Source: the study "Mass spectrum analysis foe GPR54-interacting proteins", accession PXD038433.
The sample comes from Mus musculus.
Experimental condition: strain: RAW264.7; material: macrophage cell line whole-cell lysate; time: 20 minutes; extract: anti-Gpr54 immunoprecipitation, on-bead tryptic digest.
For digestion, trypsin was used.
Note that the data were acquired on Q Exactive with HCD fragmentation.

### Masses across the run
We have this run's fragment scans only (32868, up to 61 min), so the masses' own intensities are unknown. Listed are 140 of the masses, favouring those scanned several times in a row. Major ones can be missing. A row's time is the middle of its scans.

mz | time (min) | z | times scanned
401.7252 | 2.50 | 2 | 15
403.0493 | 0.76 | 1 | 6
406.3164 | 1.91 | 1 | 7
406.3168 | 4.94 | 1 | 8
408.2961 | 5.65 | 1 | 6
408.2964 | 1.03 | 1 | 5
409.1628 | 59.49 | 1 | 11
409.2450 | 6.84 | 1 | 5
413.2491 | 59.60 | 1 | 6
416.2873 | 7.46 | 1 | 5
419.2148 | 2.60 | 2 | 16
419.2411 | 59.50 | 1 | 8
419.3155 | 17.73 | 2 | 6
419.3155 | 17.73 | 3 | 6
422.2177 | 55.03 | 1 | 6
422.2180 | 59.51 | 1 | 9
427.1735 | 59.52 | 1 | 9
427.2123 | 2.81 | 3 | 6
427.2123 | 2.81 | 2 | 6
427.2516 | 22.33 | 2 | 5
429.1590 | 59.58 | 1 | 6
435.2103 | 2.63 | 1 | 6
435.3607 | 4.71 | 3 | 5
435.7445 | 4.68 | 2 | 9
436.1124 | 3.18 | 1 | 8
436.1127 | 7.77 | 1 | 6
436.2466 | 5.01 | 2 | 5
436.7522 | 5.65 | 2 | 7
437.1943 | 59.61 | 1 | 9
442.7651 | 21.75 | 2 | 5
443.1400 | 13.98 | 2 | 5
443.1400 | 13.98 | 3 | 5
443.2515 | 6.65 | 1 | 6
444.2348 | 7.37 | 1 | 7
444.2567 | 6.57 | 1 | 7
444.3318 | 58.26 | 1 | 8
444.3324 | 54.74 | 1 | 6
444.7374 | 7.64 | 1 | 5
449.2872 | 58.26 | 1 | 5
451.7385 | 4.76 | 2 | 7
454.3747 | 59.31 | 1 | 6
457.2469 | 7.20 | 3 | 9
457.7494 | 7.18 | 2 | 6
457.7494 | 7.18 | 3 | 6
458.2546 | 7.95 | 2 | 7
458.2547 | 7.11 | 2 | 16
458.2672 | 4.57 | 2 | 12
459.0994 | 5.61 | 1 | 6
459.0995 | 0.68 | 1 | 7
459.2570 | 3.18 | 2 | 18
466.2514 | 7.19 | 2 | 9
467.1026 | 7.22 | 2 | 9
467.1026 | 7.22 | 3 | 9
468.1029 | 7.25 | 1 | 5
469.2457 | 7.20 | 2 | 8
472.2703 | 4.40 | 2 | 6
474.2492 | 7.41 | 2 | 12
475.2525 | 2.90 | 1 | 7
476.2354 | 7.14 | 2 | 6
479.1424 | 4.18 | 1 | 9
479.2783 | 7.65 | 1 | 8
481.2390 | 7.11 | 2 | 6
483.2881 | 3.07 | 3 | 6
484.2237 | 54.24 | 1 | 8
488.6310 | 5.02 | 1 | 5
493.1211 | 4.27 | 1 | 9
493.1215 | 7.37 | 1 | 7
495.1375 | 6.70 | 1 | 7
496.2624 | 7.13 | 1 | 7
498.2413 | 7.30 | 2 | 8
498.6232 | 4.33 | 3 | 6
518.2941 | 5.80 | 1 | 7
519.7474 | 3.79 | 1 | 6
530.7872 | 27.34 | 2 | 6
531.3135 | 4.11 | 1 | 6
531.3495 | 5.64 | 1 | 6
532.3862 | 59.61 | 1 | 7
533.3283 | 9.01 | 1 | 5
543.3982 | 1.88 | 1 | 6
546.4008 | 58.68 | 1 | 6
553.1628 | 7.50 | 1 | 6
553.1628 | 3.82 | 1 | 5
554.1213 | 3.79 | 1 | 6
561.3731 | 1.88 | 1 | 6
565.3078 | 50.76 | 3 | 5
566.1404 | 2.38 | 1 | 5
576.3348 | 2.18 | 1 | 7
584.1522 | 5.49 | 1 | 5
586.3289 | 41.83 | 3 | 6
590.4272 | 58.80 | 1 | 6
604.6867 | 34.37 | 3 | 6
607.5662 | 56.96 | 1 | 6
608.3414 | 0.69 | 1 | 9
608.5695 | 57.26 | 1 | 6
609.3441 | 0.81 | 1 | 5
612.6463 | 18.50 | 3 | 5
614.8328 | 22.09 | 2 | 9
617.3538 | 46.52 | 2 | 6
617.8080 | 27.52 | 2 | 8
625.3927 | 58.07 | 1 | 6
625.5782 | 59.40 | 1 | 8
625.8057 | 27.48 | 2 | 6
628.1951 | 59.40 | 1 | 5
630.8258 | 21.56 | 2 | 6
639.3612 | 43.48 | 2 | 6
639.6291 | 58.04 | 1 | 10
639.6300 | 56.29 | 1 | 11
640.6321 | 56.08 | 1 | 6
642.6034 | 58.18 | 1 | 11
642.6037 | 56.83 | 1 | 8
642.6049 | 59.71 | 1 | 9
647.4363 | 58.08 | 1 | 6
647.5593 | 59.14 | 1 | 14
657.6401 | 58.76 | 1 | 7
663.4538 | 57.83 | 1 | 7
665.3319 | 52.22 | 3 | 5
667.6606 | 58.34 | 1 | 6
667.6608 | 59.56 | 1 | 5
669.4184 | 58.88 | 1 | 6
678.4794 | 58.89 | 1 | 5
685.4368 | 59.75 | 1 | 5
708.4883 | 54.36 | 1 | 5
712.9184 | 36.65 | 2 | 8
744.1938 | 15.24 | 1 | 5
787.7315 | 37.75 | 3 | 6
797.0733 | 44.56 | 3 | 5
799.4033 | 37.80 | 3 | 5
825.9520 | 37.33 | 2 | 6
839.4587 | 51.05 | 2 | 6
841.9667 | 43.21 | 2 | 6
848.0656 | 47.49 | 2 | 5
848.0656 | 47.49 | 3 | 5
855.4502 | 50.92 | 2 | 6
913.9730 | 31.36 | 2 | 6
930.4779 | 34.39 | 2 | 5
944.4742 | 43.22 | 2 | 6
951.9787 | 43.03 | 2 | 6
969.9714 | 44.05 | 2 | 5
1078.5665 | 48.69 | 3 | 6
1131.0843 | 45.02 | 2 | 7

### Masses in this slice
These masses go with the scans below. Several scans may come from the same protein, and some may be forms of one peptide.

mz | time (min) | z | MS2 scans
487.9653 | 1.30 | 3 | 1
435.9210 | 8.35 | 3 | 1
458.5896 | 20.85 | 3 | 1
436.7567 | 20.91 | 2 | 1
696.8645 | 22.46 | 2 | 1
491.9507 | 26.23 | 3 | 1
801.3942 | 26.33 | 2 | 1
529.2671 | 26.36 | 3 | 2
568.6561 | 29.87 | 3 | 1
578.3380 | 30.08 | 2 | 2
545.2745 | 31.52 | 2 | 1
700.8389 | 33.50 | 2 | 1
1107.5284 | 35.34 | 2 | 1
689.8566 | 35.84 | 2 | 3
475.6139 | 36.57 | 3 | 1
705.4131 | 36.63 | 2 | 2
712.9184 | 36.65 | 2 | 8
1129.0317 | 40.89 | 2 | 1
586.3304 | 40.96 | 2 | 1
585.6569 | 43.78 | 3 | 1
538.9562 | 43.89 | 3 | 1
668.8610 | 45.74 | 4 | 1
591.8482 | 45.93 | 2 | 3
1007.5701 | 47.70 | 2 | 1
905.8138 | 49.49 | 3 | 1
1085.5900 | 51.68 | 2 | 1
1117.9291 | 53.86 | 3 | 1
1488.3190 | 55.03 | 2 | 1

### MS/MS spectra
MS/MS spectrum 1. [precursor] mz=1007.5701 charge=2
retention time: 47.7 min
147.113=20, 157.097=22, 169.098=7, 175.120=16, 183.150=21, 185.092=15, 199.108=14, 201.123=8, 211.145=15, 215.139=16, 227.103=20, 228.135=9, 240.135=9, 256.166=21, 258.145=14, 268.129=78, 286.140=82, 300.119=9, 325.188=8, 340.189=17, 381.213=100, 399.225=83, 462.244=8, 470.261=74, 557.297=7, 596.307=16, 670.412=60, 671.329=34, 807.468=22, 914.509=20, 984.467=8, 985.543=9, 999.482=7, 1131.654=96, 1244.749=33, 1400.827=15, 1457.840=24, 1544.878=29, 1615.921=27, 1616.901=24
Best candidate: (+27.99)-GVTIASGGVLPNIHPELLAK, 90%
Source protein: Core histone macro-H2A.1 (Macroh2a1, Q9QZQ8)
Matched peaks: {"y1": 147.113, "y6": 670.412, "y7": 807.468, "y10": 1131.654, "y11": 1244.749, "y13": 1400.827, "y14": 1457.840, "y15": 1544.878, "y16": 1615.921, "b2": 185.092, "b3": 286.140, "b4": 399.225, "b5": 470.261, "b6": 557.297, "b8": 671.329, "y2-NH3": 201.123, "b3-H2O": 268.129, "b4-H2O": 381.213, "b7-H2O": 596.307, "a2": 157.097, "a3": 258.145, "int LP-CO": 183.150, "int PE-CO": 199.108, "int LP": 211.145, "int TI": 215.139, "int PE": 227.103, "int NI": 228.135, "int LPN": 325.188, "int PEL": 340.189, "int PNIH": 462.244}

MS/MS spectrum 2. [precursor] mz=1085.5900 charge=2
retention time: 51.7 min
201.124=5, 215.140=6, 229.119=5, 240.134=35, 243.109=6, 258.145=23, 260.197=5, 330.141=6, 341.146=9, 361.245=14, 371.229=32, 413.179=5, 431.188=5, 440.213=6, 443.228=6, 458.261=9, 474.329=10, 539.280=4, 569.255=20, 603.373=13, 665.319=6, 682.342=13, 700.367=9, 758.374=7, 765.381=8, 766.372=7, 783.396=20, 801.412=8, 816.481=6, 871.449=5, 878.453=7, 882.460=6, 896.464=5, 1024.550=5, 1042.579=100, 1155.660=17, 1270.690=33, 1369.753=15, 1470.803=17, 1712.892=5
Best candidate: (+43.01)-TILSNQTVDIPENVEITLK, 85%
Source protein: Large ribosomal subunit protein uL6 (Rpl9, P51410)
Matched peaks: {"y2": 260.197, "y3": 361.245, "y4": 474.329, "y5": 603.373, "y7": 816.481, "y9": 1042.579, "y10": 1155.660, "y11": 1270.690, "y12": 1369.753, "y13": 1470.803, "y15": 1712.892, "b2": 258.145, "b3": 371.229, "b4": 458.261, "b6": 700.367, "b7": 801.412, "b2-H2O": 240.134, "b7-H2O": 783.396, "b8-H2O": 882.460, "int LS": 201.124, "int IT": 215.140, "int DI": 229.119, "int NQ": 243.109, "int SNQ": 330.141, "int PEN": 341.146, "int SNQT": 431.188, "int PENV": 440.213, "int LSNQ": 443.228, "int PENVE": 569.255, "int PENVEI": 682.342}

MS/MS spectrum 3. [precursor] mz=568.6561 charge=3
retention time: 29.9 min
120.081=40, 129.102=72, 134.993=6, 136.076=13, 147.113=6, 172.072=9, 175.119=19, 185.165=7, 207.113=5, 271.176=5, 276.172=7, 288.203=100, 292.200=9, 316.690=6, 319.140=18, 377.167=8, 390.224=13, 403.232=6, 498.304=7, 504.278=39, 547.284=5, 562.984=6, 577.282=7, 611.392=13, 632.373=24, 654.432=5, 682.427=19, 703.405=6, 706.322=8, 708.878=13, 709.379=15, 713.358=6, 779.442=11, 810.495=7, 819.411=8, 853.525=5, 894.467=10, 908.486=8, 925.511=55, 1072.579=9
Best candidate: LVREIAQDFKTDLR, 99%
Source protein: Histone H3.1 (H3c1, P68433) (or a close relative)
Matched peaks: {"y1": 175.119, "y2": 288.203, "y3": 403.232, "y4": 504.278, "y5": 632.373, "y5++": 316.690, "y6": 779.442, "y6++": 390.224, "y7": 894.467, "y9++": 547.284, "b4": 498.304, "b5": 611.392, "b6": 682.427, "b8": 925.511, "b9": 1072.579, "b12++": 708.878, "y2-NH3": 271.176, "b8-NH3": 908.486, "a2": 185.165, "a6": 654.432, "precursor-NH3+++": 562.984, "int FK": 276.172, "imm. F": 120.081, "b12++ 13C": 709.379}

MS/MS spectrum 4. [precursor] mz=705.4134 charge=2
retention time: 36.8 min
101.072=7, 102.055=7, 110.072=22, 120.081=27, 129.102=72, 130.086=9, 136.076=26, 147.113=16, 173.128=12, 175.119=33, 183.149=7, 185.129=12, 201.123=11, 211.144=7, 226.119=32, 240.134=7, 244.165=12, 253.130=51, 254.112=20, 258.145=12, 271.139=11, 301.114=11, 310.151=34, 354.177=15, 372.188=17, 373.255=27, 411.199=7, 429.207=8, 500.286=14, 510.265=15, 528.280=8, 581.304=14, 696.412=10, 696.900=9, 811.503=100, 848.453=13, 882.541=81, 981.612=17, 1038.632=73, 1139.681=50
Best candidate: (+27.99)-NKTGVAPIIDVVR, 80%; alternatively NK(+27.99)TGVAPIIDVVR, 10%
Source protein: Large ribosomal subunit protein uL15 (Rpl27a, P14115)
Matched peaks (first sequence): {"y1": 175.119, "y3": 373.255, "y7": 811.503, "y8": 882.541, "y9": 981.612, "y10": 1038.632, "y11": 1139.681, "b2": 271.139, "b3": 372.188, "b4": 429.207, "b5": 528.280, "b2-H2O": 253.130, "b2-NH3": 254.112, "b3-H2O": 354.177, "b4-H2O": 411.199, "b5-H2O": 510.265, "b6-H2O": 581.304, "a5": 500.286, "precursor-NH3++": 696.900, "int PI-CO": 183.149, "int PI": 211.144, "int TGV-H2O": 240.134, "int TGV": 258.145}

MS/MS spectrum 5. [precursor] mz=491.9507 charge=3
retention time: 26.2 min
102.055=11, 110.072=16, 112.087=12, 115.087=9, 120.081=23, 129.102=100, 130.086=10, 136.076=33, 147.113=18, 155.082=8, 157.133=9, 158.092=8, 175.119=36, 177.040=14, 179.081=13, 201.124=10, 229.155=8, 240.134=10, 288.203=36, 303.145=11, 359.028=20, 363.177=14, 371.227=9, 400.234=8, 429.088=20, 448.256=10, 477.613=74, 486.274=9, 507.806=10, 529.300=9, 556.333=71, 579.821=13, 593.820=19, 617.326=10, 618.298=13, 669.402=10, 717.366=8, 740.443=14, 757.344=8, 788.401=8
Best candidate: (+43.01)-YRPGTVALREIR, 85%
Source protein: Histone H3.1 (H3c1, P68433) (or a close relative)
Matched peaks: {"y1": 175.119, "y2": 288.203, "y9++": 507.806, "y10++": 556.333, "y10+++": 371.227, "b2": 363.177, "b5": 618.298, "b6": 717.366, "b7": 788.401, "b9++": 529.300, "b10++": 593.820, "y1-NH3": 158.092, "y5-NH3": 669.402, "y6-NH3": 740.443, "a1": 179.081, "precursor-NH3+++": 486.274, "int PG": 155.082, "int TV": 201.124, "imm. E": 102.055, "imm. R-NH3": 112.087, "imm. Y": 136.076}

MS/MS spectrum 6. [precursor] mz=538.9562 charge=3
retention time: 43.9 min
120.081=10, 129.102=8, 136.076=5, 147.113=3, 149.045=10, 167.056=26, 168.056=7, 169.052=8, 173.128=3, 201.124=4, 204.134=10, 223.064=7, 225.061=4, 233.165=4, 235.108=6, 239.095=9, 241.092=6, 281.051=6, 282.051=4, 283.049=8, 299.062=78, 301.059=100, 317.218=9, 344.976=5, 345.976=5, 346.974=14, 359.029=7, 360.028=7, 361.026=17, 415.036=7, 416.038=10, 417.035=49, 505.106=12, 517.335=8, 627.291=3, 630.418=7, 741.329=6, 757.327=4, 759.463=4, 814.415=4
Best candidate: DFNH(+15.99)INVELSLLGK, 30%
Source protein: Large ribosomal subunit protein uL6 (Rpl9, P51410), if the peptide is right
Matched peaks: {"y1": 147.113, "y2": 204.134, "y3": 317.218, "y5": 517.335, "y6": 630.418, "y7": 759.463, "b6": 757.327, "y1-H2O": 129.102, "a2": 235.108, "imm. F": 120.081}

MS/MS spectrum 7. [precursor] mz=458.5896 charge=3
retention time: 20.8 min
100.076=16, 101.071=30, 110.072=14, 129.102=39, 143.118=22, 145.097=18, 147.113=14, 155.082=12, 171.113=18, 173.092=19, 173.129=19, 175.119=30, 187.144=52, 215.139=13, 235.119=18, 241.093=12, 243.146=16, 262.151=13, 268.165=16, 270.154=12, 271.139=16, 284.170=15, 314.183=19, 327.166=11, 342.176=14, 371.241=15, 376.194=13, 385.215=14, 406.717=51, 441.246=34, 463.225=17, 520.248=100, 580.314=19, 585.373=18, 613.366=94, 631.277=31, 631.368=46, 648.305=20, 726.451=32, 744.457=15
Best candidate: TIRLELQGSNSR, 99%
Source protein: Nucleolin (Ncl, P09405)
Matched peaks: {"y1": 175.119, "y2": 262.151, "y3": 376.194, "y4": 463.225, "y5": 520.248, "y6": 648.305, "y10++": 580.314, "b2": 215.139, "b3": 371.241, "b5": 613.366, "b6": 726.451, "y6-NH3": 631.277, "a2": 187.144, "a5": 585.373, "imm. Q": 101.071}

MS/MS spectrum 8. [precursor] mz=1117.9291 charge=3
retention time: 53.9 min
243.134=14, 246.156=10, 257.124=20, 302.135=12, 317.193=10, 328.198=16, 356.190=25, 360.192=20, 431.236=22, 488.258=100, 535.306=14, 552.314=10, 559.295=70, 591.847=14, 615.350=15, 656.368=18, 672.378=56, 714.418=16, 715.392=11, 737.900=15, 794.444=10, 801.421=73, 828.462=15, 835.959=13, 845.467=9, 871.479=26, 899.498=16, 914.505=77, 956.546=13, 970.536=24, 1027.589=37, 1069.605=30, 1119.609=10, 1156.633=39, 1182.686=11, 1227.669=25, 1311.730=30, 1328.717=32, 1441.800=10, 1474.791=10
Best candidate: (+57.02)-YRIGVGAPVYMAAVLEYLTAEILELAGNAAR, 70%
Source protein: Core histone macro-H2A.1 (Macroh2a1, Q9QZQ8), if the peptide is right
Matched peaks: {"y2": 246.156, "y3": 317.193, "y4": 431.236, "y5": 488.258, "y6": 559.295, "y7": 672.378, "y8": 801.421, "y9": 914.505, "y10": 1027.589, "y11": 1156.633, "y12": 1227.669, "y13": 1328.717, "y14": 1441.800, "b8": 871.479, "int LE": 243.134, "int NAA": 257.124, "int TAE": 302.135, "int LAGN": 356.190, "int PVY": 360.192}

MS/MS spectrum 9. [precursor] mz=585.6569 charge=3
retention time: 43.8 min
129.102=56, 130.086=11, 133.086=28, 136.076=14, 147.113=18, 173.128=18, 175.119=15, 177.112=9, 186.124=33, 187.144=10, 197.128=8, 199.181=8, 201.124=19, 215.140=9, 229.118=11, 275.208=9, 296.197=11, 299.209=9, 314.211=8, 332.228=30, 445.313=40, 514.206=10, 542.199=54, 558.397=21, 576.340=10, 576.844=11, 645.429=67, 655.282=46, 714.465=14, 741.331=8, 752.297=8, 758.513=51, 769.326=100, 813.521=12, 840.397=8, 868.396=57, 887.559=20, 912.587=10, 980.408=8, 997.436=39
Best candidate: (+27.99)-DFNHINVELSLLGKK, 85%
Source protein: Large ribosomal subunit protein uL6 (Rpl9, P51410)
Matched peaks: {"y1": 147.113, "y2": 275.208, "y3": 332.228, "y4": 445.313, "y5": 558.397, "y6": 645.429, "y7": 758.513, "y8": 887.559, "b4": 542.199, "b5": 655.282, "b6": 769.326, "b7": 868.396, "b8": 997.436, "y1-H2O": 129.102, "y1-NH3": 130.086, "y6-H2O++": 314.211, "b6-NH3": 752.297, "b8-NH3": 980.408, "a4": 514.206, "a6": 741.331, "a7": 840.397, "int LS-CO": 173.128, "int GK": 186.124, "int LS": 201.124, "int VE": 229.118, "int LGK": 299.209}

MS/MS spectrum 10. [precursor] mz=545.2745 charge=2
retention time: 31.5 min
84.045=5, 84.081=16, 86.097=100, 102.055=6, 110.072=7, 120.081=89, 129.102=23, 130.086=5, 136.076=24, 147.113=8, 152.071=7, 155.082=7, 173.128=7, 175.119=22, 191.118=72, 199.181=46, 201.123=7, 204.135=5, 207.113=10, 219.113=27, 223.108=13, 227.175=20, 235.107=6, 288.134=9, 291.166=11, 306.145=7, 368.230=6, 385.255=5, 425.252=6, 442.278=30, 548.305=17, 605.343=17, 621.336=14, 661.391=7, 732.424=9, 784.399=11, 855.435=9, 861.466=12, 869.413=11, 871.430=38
Best candidate: no confident match

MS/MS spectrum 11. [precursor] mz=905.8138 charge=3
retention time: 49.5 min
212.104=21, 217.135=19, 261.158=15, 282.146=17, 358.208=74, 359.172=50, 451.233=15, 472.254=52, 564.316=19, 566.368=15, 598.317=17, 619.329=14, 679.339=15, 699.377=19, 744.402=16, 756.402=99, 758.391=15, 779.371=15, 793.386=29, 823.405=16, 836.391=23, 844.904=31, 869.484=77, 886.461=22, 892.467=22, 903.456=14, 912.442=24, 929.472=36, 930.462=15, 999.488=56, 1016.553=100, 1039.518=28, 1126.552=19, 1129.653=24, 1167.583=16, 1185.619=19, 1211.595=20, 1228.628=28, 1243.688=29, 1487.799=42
Best candidate: (+43.01)-KQKVEGSEPTTPFNLFIGNLNPNK, 25%; alternatively KQK(+43.01)VEGSEPTTPFNLFIGNLNPNK, 10%
Source protein: Nucleolin (Ncl, P09405), if the peptide is right
Matched peaks (first sequence): {"y2": 261.158, "y3": 358.208, "y4": 472.254, "y6": 699.377, "y7": 756.402, "y8": 869.484, "y9": 1016.553, "y10": 1129.653, "y11": 1243.688, "y13": 1487.799, "y13++": 744.402, "b8": 929.472, "b11": 1228.628, "b8-NH3": 912.442, "b11-NH3": 1211.595, "int NP": 212.104, "int PFN": 359.172, "int PFNLF": 619.329}

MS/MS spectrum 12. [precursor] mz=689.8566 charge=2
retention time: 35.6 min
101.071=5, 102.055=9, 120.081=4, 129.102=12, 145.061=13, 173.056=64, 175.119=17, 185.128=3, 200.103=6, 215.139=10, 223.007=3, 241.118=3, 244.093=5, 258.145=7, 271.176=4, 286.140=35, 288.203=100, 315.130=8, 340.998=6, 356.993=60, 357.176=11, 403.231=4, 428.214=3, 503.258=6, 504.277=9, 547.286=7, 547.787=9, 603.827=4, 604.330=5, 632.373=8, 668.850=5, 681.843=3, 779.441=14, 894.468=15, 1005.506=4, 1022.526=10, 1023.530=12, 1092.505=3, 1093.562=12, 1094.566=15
Relative to scan 3, this peptide measures about 325.25 Da lighter. The peaks in common include scan 3's y1, y2, y3, y4, y5, y6, y7 and y9++. Shifted by that mass: scan 3's b4 to 173.056 (b1 here), b5 to 286.140 (b2 here), b6 to 357.176 (b3 here).
Best candidate: (+43.01)-EIAQDFKTDLR, 90%
Source protein: Histone H3.1 (H3c1, P68433) (or a close relative)
Matched peaks: {"y1": 175.119, "y2": 288.203, "y3": 403.231, "y4": 504.277, "y5": 632.373, "y6": 779.441, "y7": 894.468, "y8": 1022.526, "y9": 1093.562, "y9++": 547.286, "y10++": 603.827, "b1": 173.056, "b2": 286.140, "b3": 357.176, "y2-NH3": 271.176, "y8-NH3": 1005.506, "y8-NH3++": 503.258, "a1": 145.061, "a2": 258.145, "int IA": 185.128, "int AQ": 200.103, "int QD": 244.093, "int AQD": 315.130, "int IAQD": 428.214, "imm. Q": 101.071, "imm. E": 102.055, "imm. F": 120.081, "y9++ 13C": 547.787, "y10++ 13C": 604.330, "y8 13C": 1023.530, "y9 13C": 1094.566}

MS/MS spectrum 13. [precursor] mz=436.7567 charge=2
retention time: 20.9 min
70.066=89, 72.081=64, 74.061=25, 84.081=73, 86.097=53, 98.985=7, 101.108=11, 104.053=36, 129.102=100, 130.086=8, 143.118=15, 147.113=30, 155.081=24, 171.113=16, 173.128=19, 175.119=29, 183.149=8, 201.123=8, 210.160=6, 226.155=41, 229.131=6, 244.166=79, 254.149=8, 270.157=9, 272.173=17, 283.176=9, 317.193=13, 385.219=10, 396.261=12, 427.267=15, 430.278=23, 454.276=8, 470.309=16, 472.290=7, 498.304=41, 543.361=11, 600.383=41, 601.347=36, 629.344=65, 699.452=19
Best candidate: (+27.99)-RVTIMPK, 80%; alternatively RVT(+27.99)IMPK, 10%
Source protein: Histone H3.1 (H3c1, P68433) (or a close relative)
Matched peaks (first sequence): {"y1": 147.113, "y2": 244.166, "b3": 385.219, "b4": 498.304, "b5": 629.344, "y1-H2O": 129.102, "y1-NH3": 130.086, "y2-H2O": 226.155, "a4": 470.309, "a5": 601.347, "int VT-CO": 173.128, "int VT": 201.123, "imm. P": 70.066, "imm. V": 72.081, "imm. T": 74.061, "imm. K-NH3": 84.081, "imm. L/I": 86.097, "imm. K": 101.108, "imm. M": 104.053}

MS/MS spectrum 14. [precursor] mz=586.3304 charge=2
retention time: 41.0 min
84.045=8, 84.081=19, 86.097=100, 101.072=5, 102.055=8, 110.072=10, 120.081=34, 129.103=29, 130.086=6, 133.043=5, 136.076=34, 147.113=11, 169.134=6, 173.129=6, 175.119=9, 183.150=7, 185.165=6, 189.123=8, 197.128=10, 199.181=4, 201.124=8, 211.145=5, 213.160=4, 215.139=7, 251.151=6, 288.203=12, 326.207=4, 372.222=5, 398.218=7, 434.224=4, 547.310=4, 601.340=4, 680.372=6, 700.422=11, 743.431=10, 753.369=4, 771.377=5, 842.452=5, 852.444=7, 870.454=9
Best candidate: (+27.99)-IKGVGGAC(+57.02)VLVA, 30%
Source protein: Large ribosomal subunit protein uL15 (Rpl27a, P14115), if the peptide is right
Matched peaks: {"y2": 189.123, "b8": 771.377, "b9": 870.454, "b8-H2O": 753.369, "b9-H2O": 852.444, "a9": 842.452, "imm. K-NH3": 84.081, "imm. L/I": 86.097, "imm. C(cam)": 133.043}

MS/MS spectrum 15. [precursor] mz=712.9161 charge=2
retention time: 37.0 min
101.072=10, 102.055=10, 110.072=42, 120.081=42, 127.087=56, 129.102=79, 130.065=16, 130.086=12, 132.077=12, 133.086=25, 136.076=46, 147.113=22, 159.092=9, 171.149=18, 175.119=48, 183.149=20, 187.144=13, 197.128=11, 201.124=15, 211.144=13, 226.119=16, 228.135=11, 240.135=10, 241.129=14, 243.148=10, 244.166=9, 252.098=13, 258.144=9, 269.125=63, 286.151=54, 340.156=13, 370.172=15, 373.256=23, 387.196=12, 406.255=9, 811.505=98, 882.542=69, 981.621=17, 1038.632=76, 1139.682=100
Best candidate: (+43.01)-NKTGVAPIIDVVR, 65%; alternatively NK(+43.01)TGVAPIIDVVR, 20%
Source protein: Large ribosomal subunit protein uL15 (Rpl27a, P14115)
Matched peaks (first sequence): {"y1": 175.119, "y3": 373.256, "y7": 811.505, "y7++": 406.255, "y8": 882.542, "y10": 1038.632, "y11": 1139.682, "b2": 286.151, "b3": 387.196, "b2-NH3": 269.125, "b3-NH3": 370.172, "int PI-CO": 183.149, "int PI": 211.144, "int GVA": 228.135, "int TGV-H2O": 240.135, "int TGV": 258.144}

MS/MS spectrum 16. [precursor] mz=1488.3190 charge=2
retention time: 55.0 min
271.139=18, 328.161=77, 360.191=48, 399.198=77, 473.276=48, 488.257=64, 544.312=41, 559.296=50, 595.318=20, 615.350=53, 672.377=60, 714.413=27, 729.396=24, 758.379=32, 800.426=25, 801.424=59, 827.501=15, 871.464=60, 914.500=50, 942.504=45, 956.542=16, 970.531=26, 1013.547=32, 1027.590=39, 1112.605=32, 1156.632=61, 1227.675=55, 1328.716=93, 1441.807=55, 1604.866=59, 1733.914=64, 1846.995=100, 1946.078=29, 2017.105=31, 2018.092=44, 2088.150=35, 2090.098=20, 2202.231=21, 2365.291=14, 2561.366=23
Best candidate: IGVGAPVYMAAVLEYLTAEILELAGNAAR, 90%
Source protein: Core histone macro-H2A.1 (Macroh2a1, Q9QZQ8)
Matched peaks: {"y5": 488.257, "y6": 559.296, "y7": 672.377, "y8": 801.424, "y9": 914.500, "y10": 1027.590, "y11": 1156.632, "y12": 1227.675, "y13": 1328.716, "y14": 1441.807, "y15": 1604.866, "y16": 1733.914, "y17": 1846.995, "y18": 1946.078, "y19": 2017.105, "y20": 2088.150, "y24-NH3": 2561.366, "int PVY": 360.191, "y19 13C": 2018.092}

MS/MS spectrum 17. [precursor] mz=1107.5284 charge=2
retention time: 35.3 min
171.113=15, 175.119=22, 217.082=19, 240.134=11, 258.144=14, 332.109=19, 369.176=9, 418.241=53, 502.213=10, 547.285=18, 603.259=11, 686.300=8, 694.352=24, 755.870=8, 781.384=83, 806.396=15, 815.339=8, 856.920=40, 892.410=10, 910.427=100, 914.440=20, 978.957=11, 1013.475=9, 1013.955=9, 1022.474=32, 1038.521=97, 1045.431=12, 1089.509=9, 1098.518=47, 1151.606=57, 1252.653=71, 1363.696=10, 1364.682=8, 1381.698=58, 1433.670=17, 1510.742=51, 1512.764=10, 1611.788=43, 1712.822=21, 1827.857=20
Best candidate: GLSEDTTEETLKESFEGSVR, 99%
Source protein: Nucleolin (Ncl, P09405)
Matched peaks: {"y1": 175.119, "y4": 418.241, "y5": 547.285, "y6": 694.352, "y7": 781.384, "y8": 910.427, "y9": 1038.521, "y10": 1151.606, "y11": 1252.653, "y12": 1381.698, "y13": 1510.742, "y13++": 755.870, "y14": 1611.788, "y14++": 806.396, "y15": 1712.822, "y15++": 856.920, "y16": 1827.857, "y16++": 914.440, "y17++": 978.957, "y18++": 1022.474, "b2": 171.113, "b3": 258.144, "b5": 502.213, "b6": 603.259, "b13": 1433.670, "y8-H2O": 892.410, "y12-H2O": 1363.696, "y12-NH3": 1364.682, "y18-H2O++": 1013.475, "y18-NH3++": 1013.955, "b3-H2O": 240.134, "b4-H2O": 369.176, "b7-H2O": 686.300, "b8-H2O": 815.339, "b10-H2O": 1045.431, "precursor-H2O++": 1098.518, "int SE": 217.082, "int SED": 332.109}

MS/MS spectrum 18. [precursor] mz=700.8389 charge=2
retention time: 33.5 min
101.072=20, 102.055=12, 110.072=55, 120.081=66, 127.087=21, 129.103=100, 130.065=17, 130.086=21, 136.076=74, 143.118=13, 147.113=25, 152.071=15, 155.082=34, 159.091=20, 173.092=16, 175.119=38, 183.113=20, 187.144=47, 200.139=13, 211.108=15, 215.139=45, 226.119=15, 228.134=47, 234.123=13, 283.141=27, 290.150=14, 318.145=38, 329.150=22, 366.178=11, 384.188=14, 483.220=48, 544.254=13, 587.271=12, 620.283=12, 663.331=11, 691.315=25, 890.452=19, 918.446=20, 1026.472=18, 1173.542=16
Best candidate: INFDKYHPGYF, 99%
Source protein: Large ribosomal subunit protein uL15 (Rpl27a, P14115)
Matched peaks: {"y2": 329.150, "y4": 483.220, "y5": 620.283, "y8": 1026.472, "y9": 1173.542, "y9++": 587.271, "b2": 228.134, "b7": 918.446, "b2-NH3": 211.108, "a2": 200.139, "a7": 890.452, "int PGY": 318.145, "int DKYH": 544.254, "imm. H": 110.072, "imm. F": 120.081, "imm. Y": 136.076}

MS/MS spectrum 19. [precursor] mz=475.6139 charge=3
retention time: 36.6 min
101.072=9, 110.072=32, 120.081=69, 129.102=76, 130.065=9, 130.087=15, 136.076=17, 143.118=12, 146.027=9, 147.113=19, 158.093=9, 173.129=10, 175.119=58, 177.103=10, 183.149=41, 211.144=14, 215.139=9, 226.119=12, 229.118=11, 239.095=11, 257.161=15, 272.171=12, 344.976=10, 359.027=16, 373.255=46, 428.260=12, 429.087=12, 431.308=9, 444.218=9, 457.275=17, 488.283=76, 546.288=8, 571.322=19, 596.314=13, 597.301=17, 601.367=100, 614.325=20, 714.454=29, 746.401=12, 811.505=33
Best candidate: (+43.01)-NKTGVAPIIDVVR, 50%
Source protein: Large ribosomal subunit protein uL15 (Rpl27a, P14115), if the peptide is right
Matched peaks: {"y1": 175.119, "y3": 373.255, "y4": 488.283, "y5": 601.367, "y6": 714.454, "y7": 811.505, "b4": 444.218, "b6": 614.325, "y1-NH3": 158.093, "y2-NH3": 257.161, "b6-H2O": 596.314, "b6-NH3": 597.301, "int PI-CO": 183.149, "int PI": 211.144, "int ID": 229.118}

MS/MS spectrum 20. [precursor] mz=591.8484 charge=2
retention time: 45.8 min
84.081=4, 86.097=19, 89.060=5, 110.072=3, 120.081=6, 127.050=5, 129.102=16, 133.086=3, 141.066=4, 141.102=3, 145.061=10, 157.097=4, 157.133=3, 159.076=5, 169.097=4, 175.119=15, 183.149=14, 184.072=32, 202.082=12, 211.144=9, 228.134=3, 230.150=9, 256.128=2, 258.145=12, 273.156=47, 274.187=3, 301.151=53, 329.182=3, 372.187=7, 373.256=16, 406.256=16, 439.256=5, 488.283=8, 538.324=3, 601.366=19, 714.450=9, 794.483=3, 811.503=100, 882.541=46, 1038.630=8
Best candidate: (+43.01)-TGVAPIIDVVR, 90%
Source protein: Large ribosomal subunit protein uL15 (Rpl27a, P14115)
Matched peaks: {"y1": 175.119, "y2": 274.187, "y3": 373.256, "y4": 488.283, "y5": 601.366, "y6": 714.450, "y7": 811.503, "y7++": 406.256, "y8": 882.541, "y10": 1038.630, "b1": 145.061, "b2": 202.082, "b3": 301.151, "b4": 372.187, "y7-NH3": 794.483, "b2-H2O": 184.072, "a3": 273.156, "int GV-CO": 129.102, "int AP-CO": 141.102, "int GV": 157.097, "int AP": 169.097, "int PI-CO": 183.149, "int PI": 211.144, "int GVA": 228.134, "int PIID": 439.256, "int PIIDV": 538.324, "imm. L/I": 86.097}

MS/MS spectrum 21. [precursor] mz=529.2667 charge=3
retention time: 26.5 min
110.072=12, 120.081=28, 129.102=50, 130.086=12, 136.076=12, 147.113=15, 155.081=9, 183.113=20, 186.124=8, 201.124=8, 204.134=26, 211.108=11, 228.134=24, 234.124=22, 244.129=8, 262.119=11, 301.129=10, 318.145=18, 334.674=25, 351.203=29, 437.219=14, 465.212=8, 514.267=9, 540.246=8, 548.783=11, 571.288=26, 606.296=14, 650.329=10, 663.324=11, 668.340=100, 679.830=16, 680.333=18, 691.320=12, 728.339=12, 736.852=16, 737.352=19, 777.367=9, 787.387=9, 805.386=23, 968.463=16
Relative to scan 18, the neutral mass is about 185.12 Da heavier. The peaks in common include that scan's b2. Shifted by that mass, divided by the ion's charge: scan 18's y2 to 514.267 (y4 here), y4 to 668.340 (y6 here), y9++ to 679.830 (y11++ here).
Best candidate: INFDKYHPGYFGK, 99%
Source protein: Large ribosomal subunit protein uL15 (Rpl27a, P14115)
Matched peaks: {"y1": 147.113, "y2": 204.134, "y3": 351.203, "y4": 514.267, "y5": 571.288, "y6": 668.340, "y6++": 334.674, "y8": 968.463, "y9++": 548.783, "y10++": 606.296, "y11++": 679.830, "y12++": 736.852, "b2": 228.134, "y1-H2O": 129.102, "y1-NH3": 130.086, "y2-H2O": 186.124, "y12-NH3++": 728.339, "b2-NH3": 211.108, "int PG": 155.081, "int NF-CO": 234.124, "int DK": 244.129, "int NF": 262.119, "int YH": 301.129, "int PGY": 318.145, "int PGYF": 465.212, "imm. H": 110.072, "imm. F": 120.081, "imm. Y": 136.076, "y11++ 13C": 680.333, "y12++ 13C": 737.352}

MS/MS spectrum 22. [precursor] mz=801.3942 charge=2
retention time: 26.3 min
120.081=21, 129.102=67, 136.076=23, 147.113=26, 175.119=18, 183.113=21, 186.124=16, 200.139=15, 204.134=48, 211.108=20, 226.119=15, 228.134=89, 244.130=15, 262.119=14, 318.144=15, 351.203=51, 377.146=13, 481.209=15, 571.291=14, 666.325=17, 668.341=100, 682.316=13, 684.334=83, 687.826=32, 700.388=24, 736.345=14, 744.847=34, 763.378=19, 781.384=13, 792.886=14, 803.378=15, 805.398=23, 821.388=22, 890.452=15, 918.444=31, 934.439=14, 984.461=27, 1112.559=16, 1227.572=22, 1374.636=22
Compared with scan 21, the neutral mass is about 16.00 Da heavier. Shared peaks include scan 21's b2, y1, y2, y3 and y5. Moved by the same mass, divided by the ion's charge: that scan's y6 to 684.334, y8 to 984.461, y11++ to 687.826, y12++ to 744.847.
Best candidate: INFDKYHP(+15.99)GYFGK, 70%
Source protein: Large ribosomal subunit protein uL15 (Rpl27a, P14115), if the peptide is right
Matched peaks: {"y1": 147.113, "y2": 204.134, "y3": 351.203, "y5": 571.291, "y6": 684.334, "y7": 821.388, "y8": 984.461, "y9": 1112.559, "y10": 1227.572, "y11": 1374.636, "y11++": 687.826, "y12++": 744.847, "b2": 228.134, "b6": 781.384, "b7": 918.444, "y1-H2O": 129.102, "y2-H2O": 186.124, "y12-NH3++": 736.345, "b2-NH3": 211.108, "b6-H2O": 763.378, "a2": 200.139, "a7": 890.452, "precursor-NH3++": 792.886, "int DK": 244.130, "int NF": 262.119, "int NFD": 377.146, "int P(+15.99)GYF": 481.209, "imm. F": 120.081, "imm. Y": 136.076}

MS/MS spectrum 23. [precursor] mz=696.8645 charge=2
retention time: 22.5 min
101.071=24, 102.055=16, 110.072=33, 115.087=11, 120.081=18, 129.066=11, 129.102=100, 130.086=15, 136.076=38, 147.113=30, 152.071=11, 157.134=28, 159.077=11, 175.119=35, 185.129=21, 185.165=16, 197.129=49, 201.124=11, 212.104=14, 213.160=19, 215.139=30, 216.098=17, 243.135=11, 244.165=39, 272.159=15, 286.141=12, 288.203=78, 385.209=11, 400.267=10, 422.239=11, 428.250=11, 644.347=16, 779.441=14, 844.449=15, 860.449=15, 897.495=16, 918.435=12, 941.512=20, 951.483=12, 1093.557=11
Against scan 12, this peptide measures about 14.02 Da heavier. Recurring here: scan 12's y1, y2 and y6.
Best candidate: EIAQD(+57.02)FKTDLR, 90%
Source protein: Histone H3.1 (H3c1, P68433) (or a close relative)
Matched peaks: {"y1": 175.119, "y2": 288.203, "y6": 779.441, "y7": 951.483, "b2": 243.135, "a1": 102.055, "a2": 215.139, "imm. Q": 101.071, "imm. F": 120.081}

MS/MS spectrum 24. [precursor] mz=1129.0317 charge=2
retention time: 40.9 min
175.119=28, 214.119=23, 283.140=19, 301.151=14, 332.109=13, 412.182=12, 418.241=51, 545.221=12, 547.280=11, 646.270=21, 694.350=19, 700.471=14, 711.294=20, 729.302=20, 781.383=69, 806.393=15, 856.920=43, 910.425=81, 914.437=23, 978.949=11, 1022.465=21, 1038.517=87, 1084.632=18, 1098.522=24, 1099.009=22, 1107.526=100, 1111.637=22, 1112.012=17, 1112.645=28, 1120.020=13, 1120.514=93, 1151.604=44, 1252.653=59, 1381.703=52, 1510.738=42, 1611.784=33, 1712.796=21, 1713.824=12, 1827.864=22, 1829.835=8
Against scan 17, this peptide measures about 43.01 Da heavier. Recurring here: that scan's y13, y14, y14++, y15++, y16, y16++, y17++ and y18++. Moved by the same mass: that scan's b2 to 214.119, b3 to 301.151, b5 to 545.221, b6 to 646.270.
Best candidate: (+43.01)-GLSEDTTEETLKESFEGSVR, 75%
Source protein: Nucleolin (Ncl, P09405), if the peptide is right
Matched peaks: {"y1": 175.119, "y4": 418.241, "y5": 547.280, "y6": 694.350, "y7": 781.383, "y8": 910.425, "y9": 1038.517, "y10": 1151.604, "y11": 1252.653, "y12": 1381.703, "y13": 1510.738, "y14": 1611.784, "y14++": 806.393, "y15++": 856.920, "y16": 1827.864, "y16++": 914.437, "y17++": 978.949, "y18++": 1022.465, "b2": 214.119, "b3": 301.151, "b5": 545.221, "b6": 646.270, "b3-H2O": 283.140, "b4-H2O": 412.182, "b7-H2O": 729.302, "precursor-H2O++": 1120.020, "precursor-NH3++": 1120.514, "int SED": 332.109}

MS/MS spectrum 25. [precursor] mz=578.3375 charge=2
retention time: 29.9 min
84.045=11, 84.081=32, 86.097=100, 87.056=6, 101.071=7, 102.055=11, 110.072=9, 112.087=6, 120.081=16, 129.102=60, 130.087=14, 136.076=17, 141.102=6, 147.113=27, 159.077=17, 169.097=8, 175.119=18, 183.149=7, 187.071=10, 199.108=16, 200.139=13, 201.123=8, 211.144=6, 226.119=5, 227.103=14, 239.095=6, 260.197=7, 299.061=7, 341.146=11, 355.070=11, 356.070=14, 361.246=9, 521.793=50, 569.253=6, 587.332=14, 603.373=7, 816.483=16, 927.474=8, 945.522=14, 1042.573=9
Relative to scan 2, the neutral mass is about 1014.50 Da lighter. The peaks in common include that scan's y2, y3, y5, y7 and y9.
Best candidate: IPENVEITLK, 99%
Source protein: Large ribosomal subunit protein uL6 (Rpl9, P51410)
Matched peaks: {"y1": 147.113, "y2": 260.197, "y3": 361.246, "y5": 603.373, "y7": 816.483, "y8": 945.522, "y9": 1042.573, "y9++": 521.793, "b2": 211.144, "y1-H2O": 129.102, "y1-NH3": 130.087, "a2": 183.149, "int PE-CO": 199.108, "int PE": 227.103, "int PEN": 341.146, "int PENVE": 569.253, "imm. E-H2O": 84.045, "imm. K-NH3": 84.081, "imm. L/I": 86.097, "imm. N": 87.056, "imm. E": 102.055}

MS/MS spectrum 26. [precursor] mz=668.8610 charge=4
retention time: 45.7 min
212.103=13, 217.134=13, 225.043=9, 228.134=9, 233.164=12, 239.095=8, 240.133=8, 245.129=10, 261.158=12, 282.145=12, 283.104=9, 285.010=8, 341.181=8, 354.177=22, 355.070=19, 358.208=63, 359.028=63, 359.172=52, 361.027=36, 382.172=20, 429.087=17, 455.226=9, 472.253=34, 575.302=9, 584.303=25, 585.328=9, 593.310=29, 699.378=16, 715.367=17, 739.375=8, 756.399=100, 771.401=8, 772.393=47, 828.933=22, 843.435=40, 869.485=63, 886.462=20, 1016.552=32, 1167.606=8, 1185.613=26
Best candidate: KQKVEGSEPTTPFNLFIGNLNPNK, 99%
Source protein: Nucleolin (Ncl, P09405)
Matched peaks: {"y2": 261.158, "y3": 358.208, "y4": 472.253, "y6": 699.378, "y7": 756.399, "y8": 869.485, "y9": 1016.552, "b8": 886.462, "b11": 1185.613, "b11++": 593.310, "b13++": 715.367, "b14++": 772.393, "b15++": 828.933, "y3-NH3": 341.181, "y4-NH3": 455.226, "y7-NH3": 739.375, "b2-NH3": 240.133, "b11-H2O": 1167.606, "b11-H2O++": 584.303, "int NP": 212.103, "int PF-CO": 217.134, "int NL": 228.134, "int PF": 245.129, "int PFN": 359.172}

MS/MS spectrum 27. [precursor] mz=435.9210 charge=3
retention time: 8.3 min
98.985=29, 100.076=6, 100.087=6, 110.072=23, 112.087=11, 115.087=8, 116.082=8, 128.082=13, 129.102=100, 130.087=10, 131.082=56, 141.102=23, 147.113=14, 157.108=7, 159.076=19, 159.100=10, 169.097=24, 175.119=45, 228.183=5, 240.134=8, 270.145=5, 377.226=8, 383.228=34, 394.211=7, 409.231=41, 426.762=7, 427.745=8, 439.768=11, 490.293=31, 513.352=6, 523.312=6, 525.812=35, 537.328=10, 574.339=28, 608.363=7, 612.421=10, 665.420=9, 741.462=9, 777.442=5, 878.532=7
Best candidate: SAPATGGVKKPHR, 99%
Source protein: Histone H3.1 (H3c1, P68433) (or a close relative)
Matched peaks: {"y1": 175.119, "y3": 409.231, "y4": 537.328, "y5": 665.420, "y8": 878.532, "y8++": 439.768, "y9++": 490.293, "y10++": 525.812, "y11++": 574.339, "y11+++": 383.228, "b2": 159.076, "y1-H2O": 157.108, "a2": 131.082, "int AP-CO": 141.102, "int AP": 169.097, "int APA": 240.134, "int PAT": 270.145, "imm. H": 110.072, "imm. R-NH3": 112.087}

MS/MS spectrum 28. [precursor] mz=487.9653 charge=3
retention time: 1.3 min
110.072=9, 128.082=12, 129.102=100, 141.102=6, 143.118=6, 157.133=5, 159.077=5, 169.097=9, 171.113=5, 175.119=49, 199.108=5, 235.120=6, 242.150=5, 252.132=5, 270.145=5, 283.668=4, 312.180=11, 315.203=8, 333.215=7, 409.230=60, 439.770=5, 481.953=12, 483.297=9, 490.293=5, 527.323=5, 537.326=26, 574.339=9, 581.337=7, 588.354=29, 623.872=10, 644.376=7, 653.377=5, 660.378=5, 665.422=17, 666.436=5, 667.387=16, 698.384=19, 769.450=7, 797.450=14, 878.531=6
Best candidate: no reliable match

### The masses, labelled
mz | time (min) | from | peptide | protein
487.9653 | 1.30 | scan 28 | not assigned | -
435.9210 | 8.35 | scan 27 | SAPATGGVKKPHR | H3c1 (or a close relative)
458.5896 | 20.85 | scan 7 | TIRLELQGSNSR | Ncl
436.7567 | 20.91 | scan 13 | (+27.99)-RVTIMPK (site uncertain) | H3c1 (or a close relative)
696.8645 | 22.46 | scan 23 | EIAQD(+57.02)FKTDLR | H3c1 (or a close relative)
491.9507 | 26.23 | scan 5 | (+43.01)-YRPGTVALREIR | H3c1 (or a close relative)
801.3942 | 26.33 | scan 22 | INFDKYHP(+15.99)GYFGK (uncertain) | Rpl27a, if the peptide is right
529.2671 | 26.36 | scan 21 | INFDKYHPGYFGK | Rpl27a
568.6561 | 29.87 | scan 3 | LVREIAQDFKTDLR | H3c1 (or a close relative)
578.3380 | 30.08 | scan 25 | IPENVEITLK | Rpl9
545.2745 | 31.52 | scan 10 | not assigned | -
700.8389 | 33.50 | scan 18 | INFDKYHPGYF | Rpl27a
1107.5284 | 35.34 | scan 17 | GLSEDTTEETLKESFEGSVR | Ncl
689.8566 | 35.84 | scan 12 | (+43.01)-EIAQDFKTDLR | H3c1 (or a close relative)
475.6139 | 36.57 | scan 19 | (+43.01)-NKTGVAPIIDVVR (only a guess) | Rpl27a, if the peptide is right
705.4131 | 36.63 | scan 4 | (+27.99)-NKTGVAPIIDVVR (site uncertain) | Rpl27a
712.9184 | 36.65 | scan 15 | (+43.01)-NKTGVAPIIDVVR (site uncertain) | Rpl27a
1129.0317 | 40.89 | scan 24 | (+43.01)-GLSEDTTEETLKESFEGSVR (uncertain) | Ncl, if the peptide is right
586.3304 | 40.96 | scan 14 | (+27.99)-IKGVGGAC(+57.02)VLVA (only a guess) | Rpl27a, if the peptide is right
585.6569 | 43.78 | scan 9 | (+27.99)-DFNHINVELSLLGKK | Rpl9
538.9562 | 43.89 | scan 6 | DFNH(+15.99)INVELSLLGK (only a guess) | Rpl9, if the peptide is right
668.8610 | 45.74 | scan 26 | KQKVEGSEPTTPFNLFIGNLNPNK | Ncl
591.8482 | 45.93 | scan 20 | (+43.01)-TGVAPIIDVVR | Rpl27a
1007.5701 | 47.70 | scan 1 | (+27.99)-GVTIASGGVLPNIHPELLAK | Macroh2a1
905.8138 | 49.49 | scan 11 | (+43.01)-KQKVEGSEPTTPFNLFIGNLNPNK (only a guess) | Ncl, if the peptide is right
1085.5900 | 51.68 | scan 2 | (+43.01)-TILSNQTVDIPENVEITLK | Rpl9
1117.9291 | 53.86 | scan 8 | (+57.02)-YRIGVGAPVYMAAVLEYLTAEILELAGNAAR (uncertain) | Macroh2a1, if the peptide is right
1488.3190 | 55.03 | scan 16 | IGVGAPVYMAAVLEYLTAEILELAGNAAR | Macroh2a1

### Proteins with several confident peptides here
- Scans 1 and 16: 2 peptides of Core histone macro-H2A.1 (Macroh2a1, Q9QZQ8). These scans cover residues 41-69 and 97-116 of its 369 residues. Scan 8 may belong here too.
- Scans 2, 9 and 25: 3 peptides of Large ribosomal subunit protein uL6 (Rpl9, P51410). These scans cover residues 3-21 and 37-51 of its 192 residues. Scan 6 may belong here too.
- Scans 3, 5, 12, 13, 23 and 27: 5 peptides of Histone H3.1 (H3c1, P68433). These scans cover residues 29-53, 71-84 and 117-123 of its 136 residues. Each could also come from a close relative.
- Scans 4, 15, 18, 20 and 21: 4 peptides of Large ribosomal subunit protein uL15 (Rpl27a, P14115). These scans cover residues 43-55 and 93-105 of its 148 residues. Scans 14, 19 and 22 may belong here too.
- Scans 7, 17 and 26: 3 peptides of Nucleolin (Ncl, P09405). These scans cover residues 297-320, 553-564 and 575-594 of its 707 residues. Scans 11 and 24 may belong here too.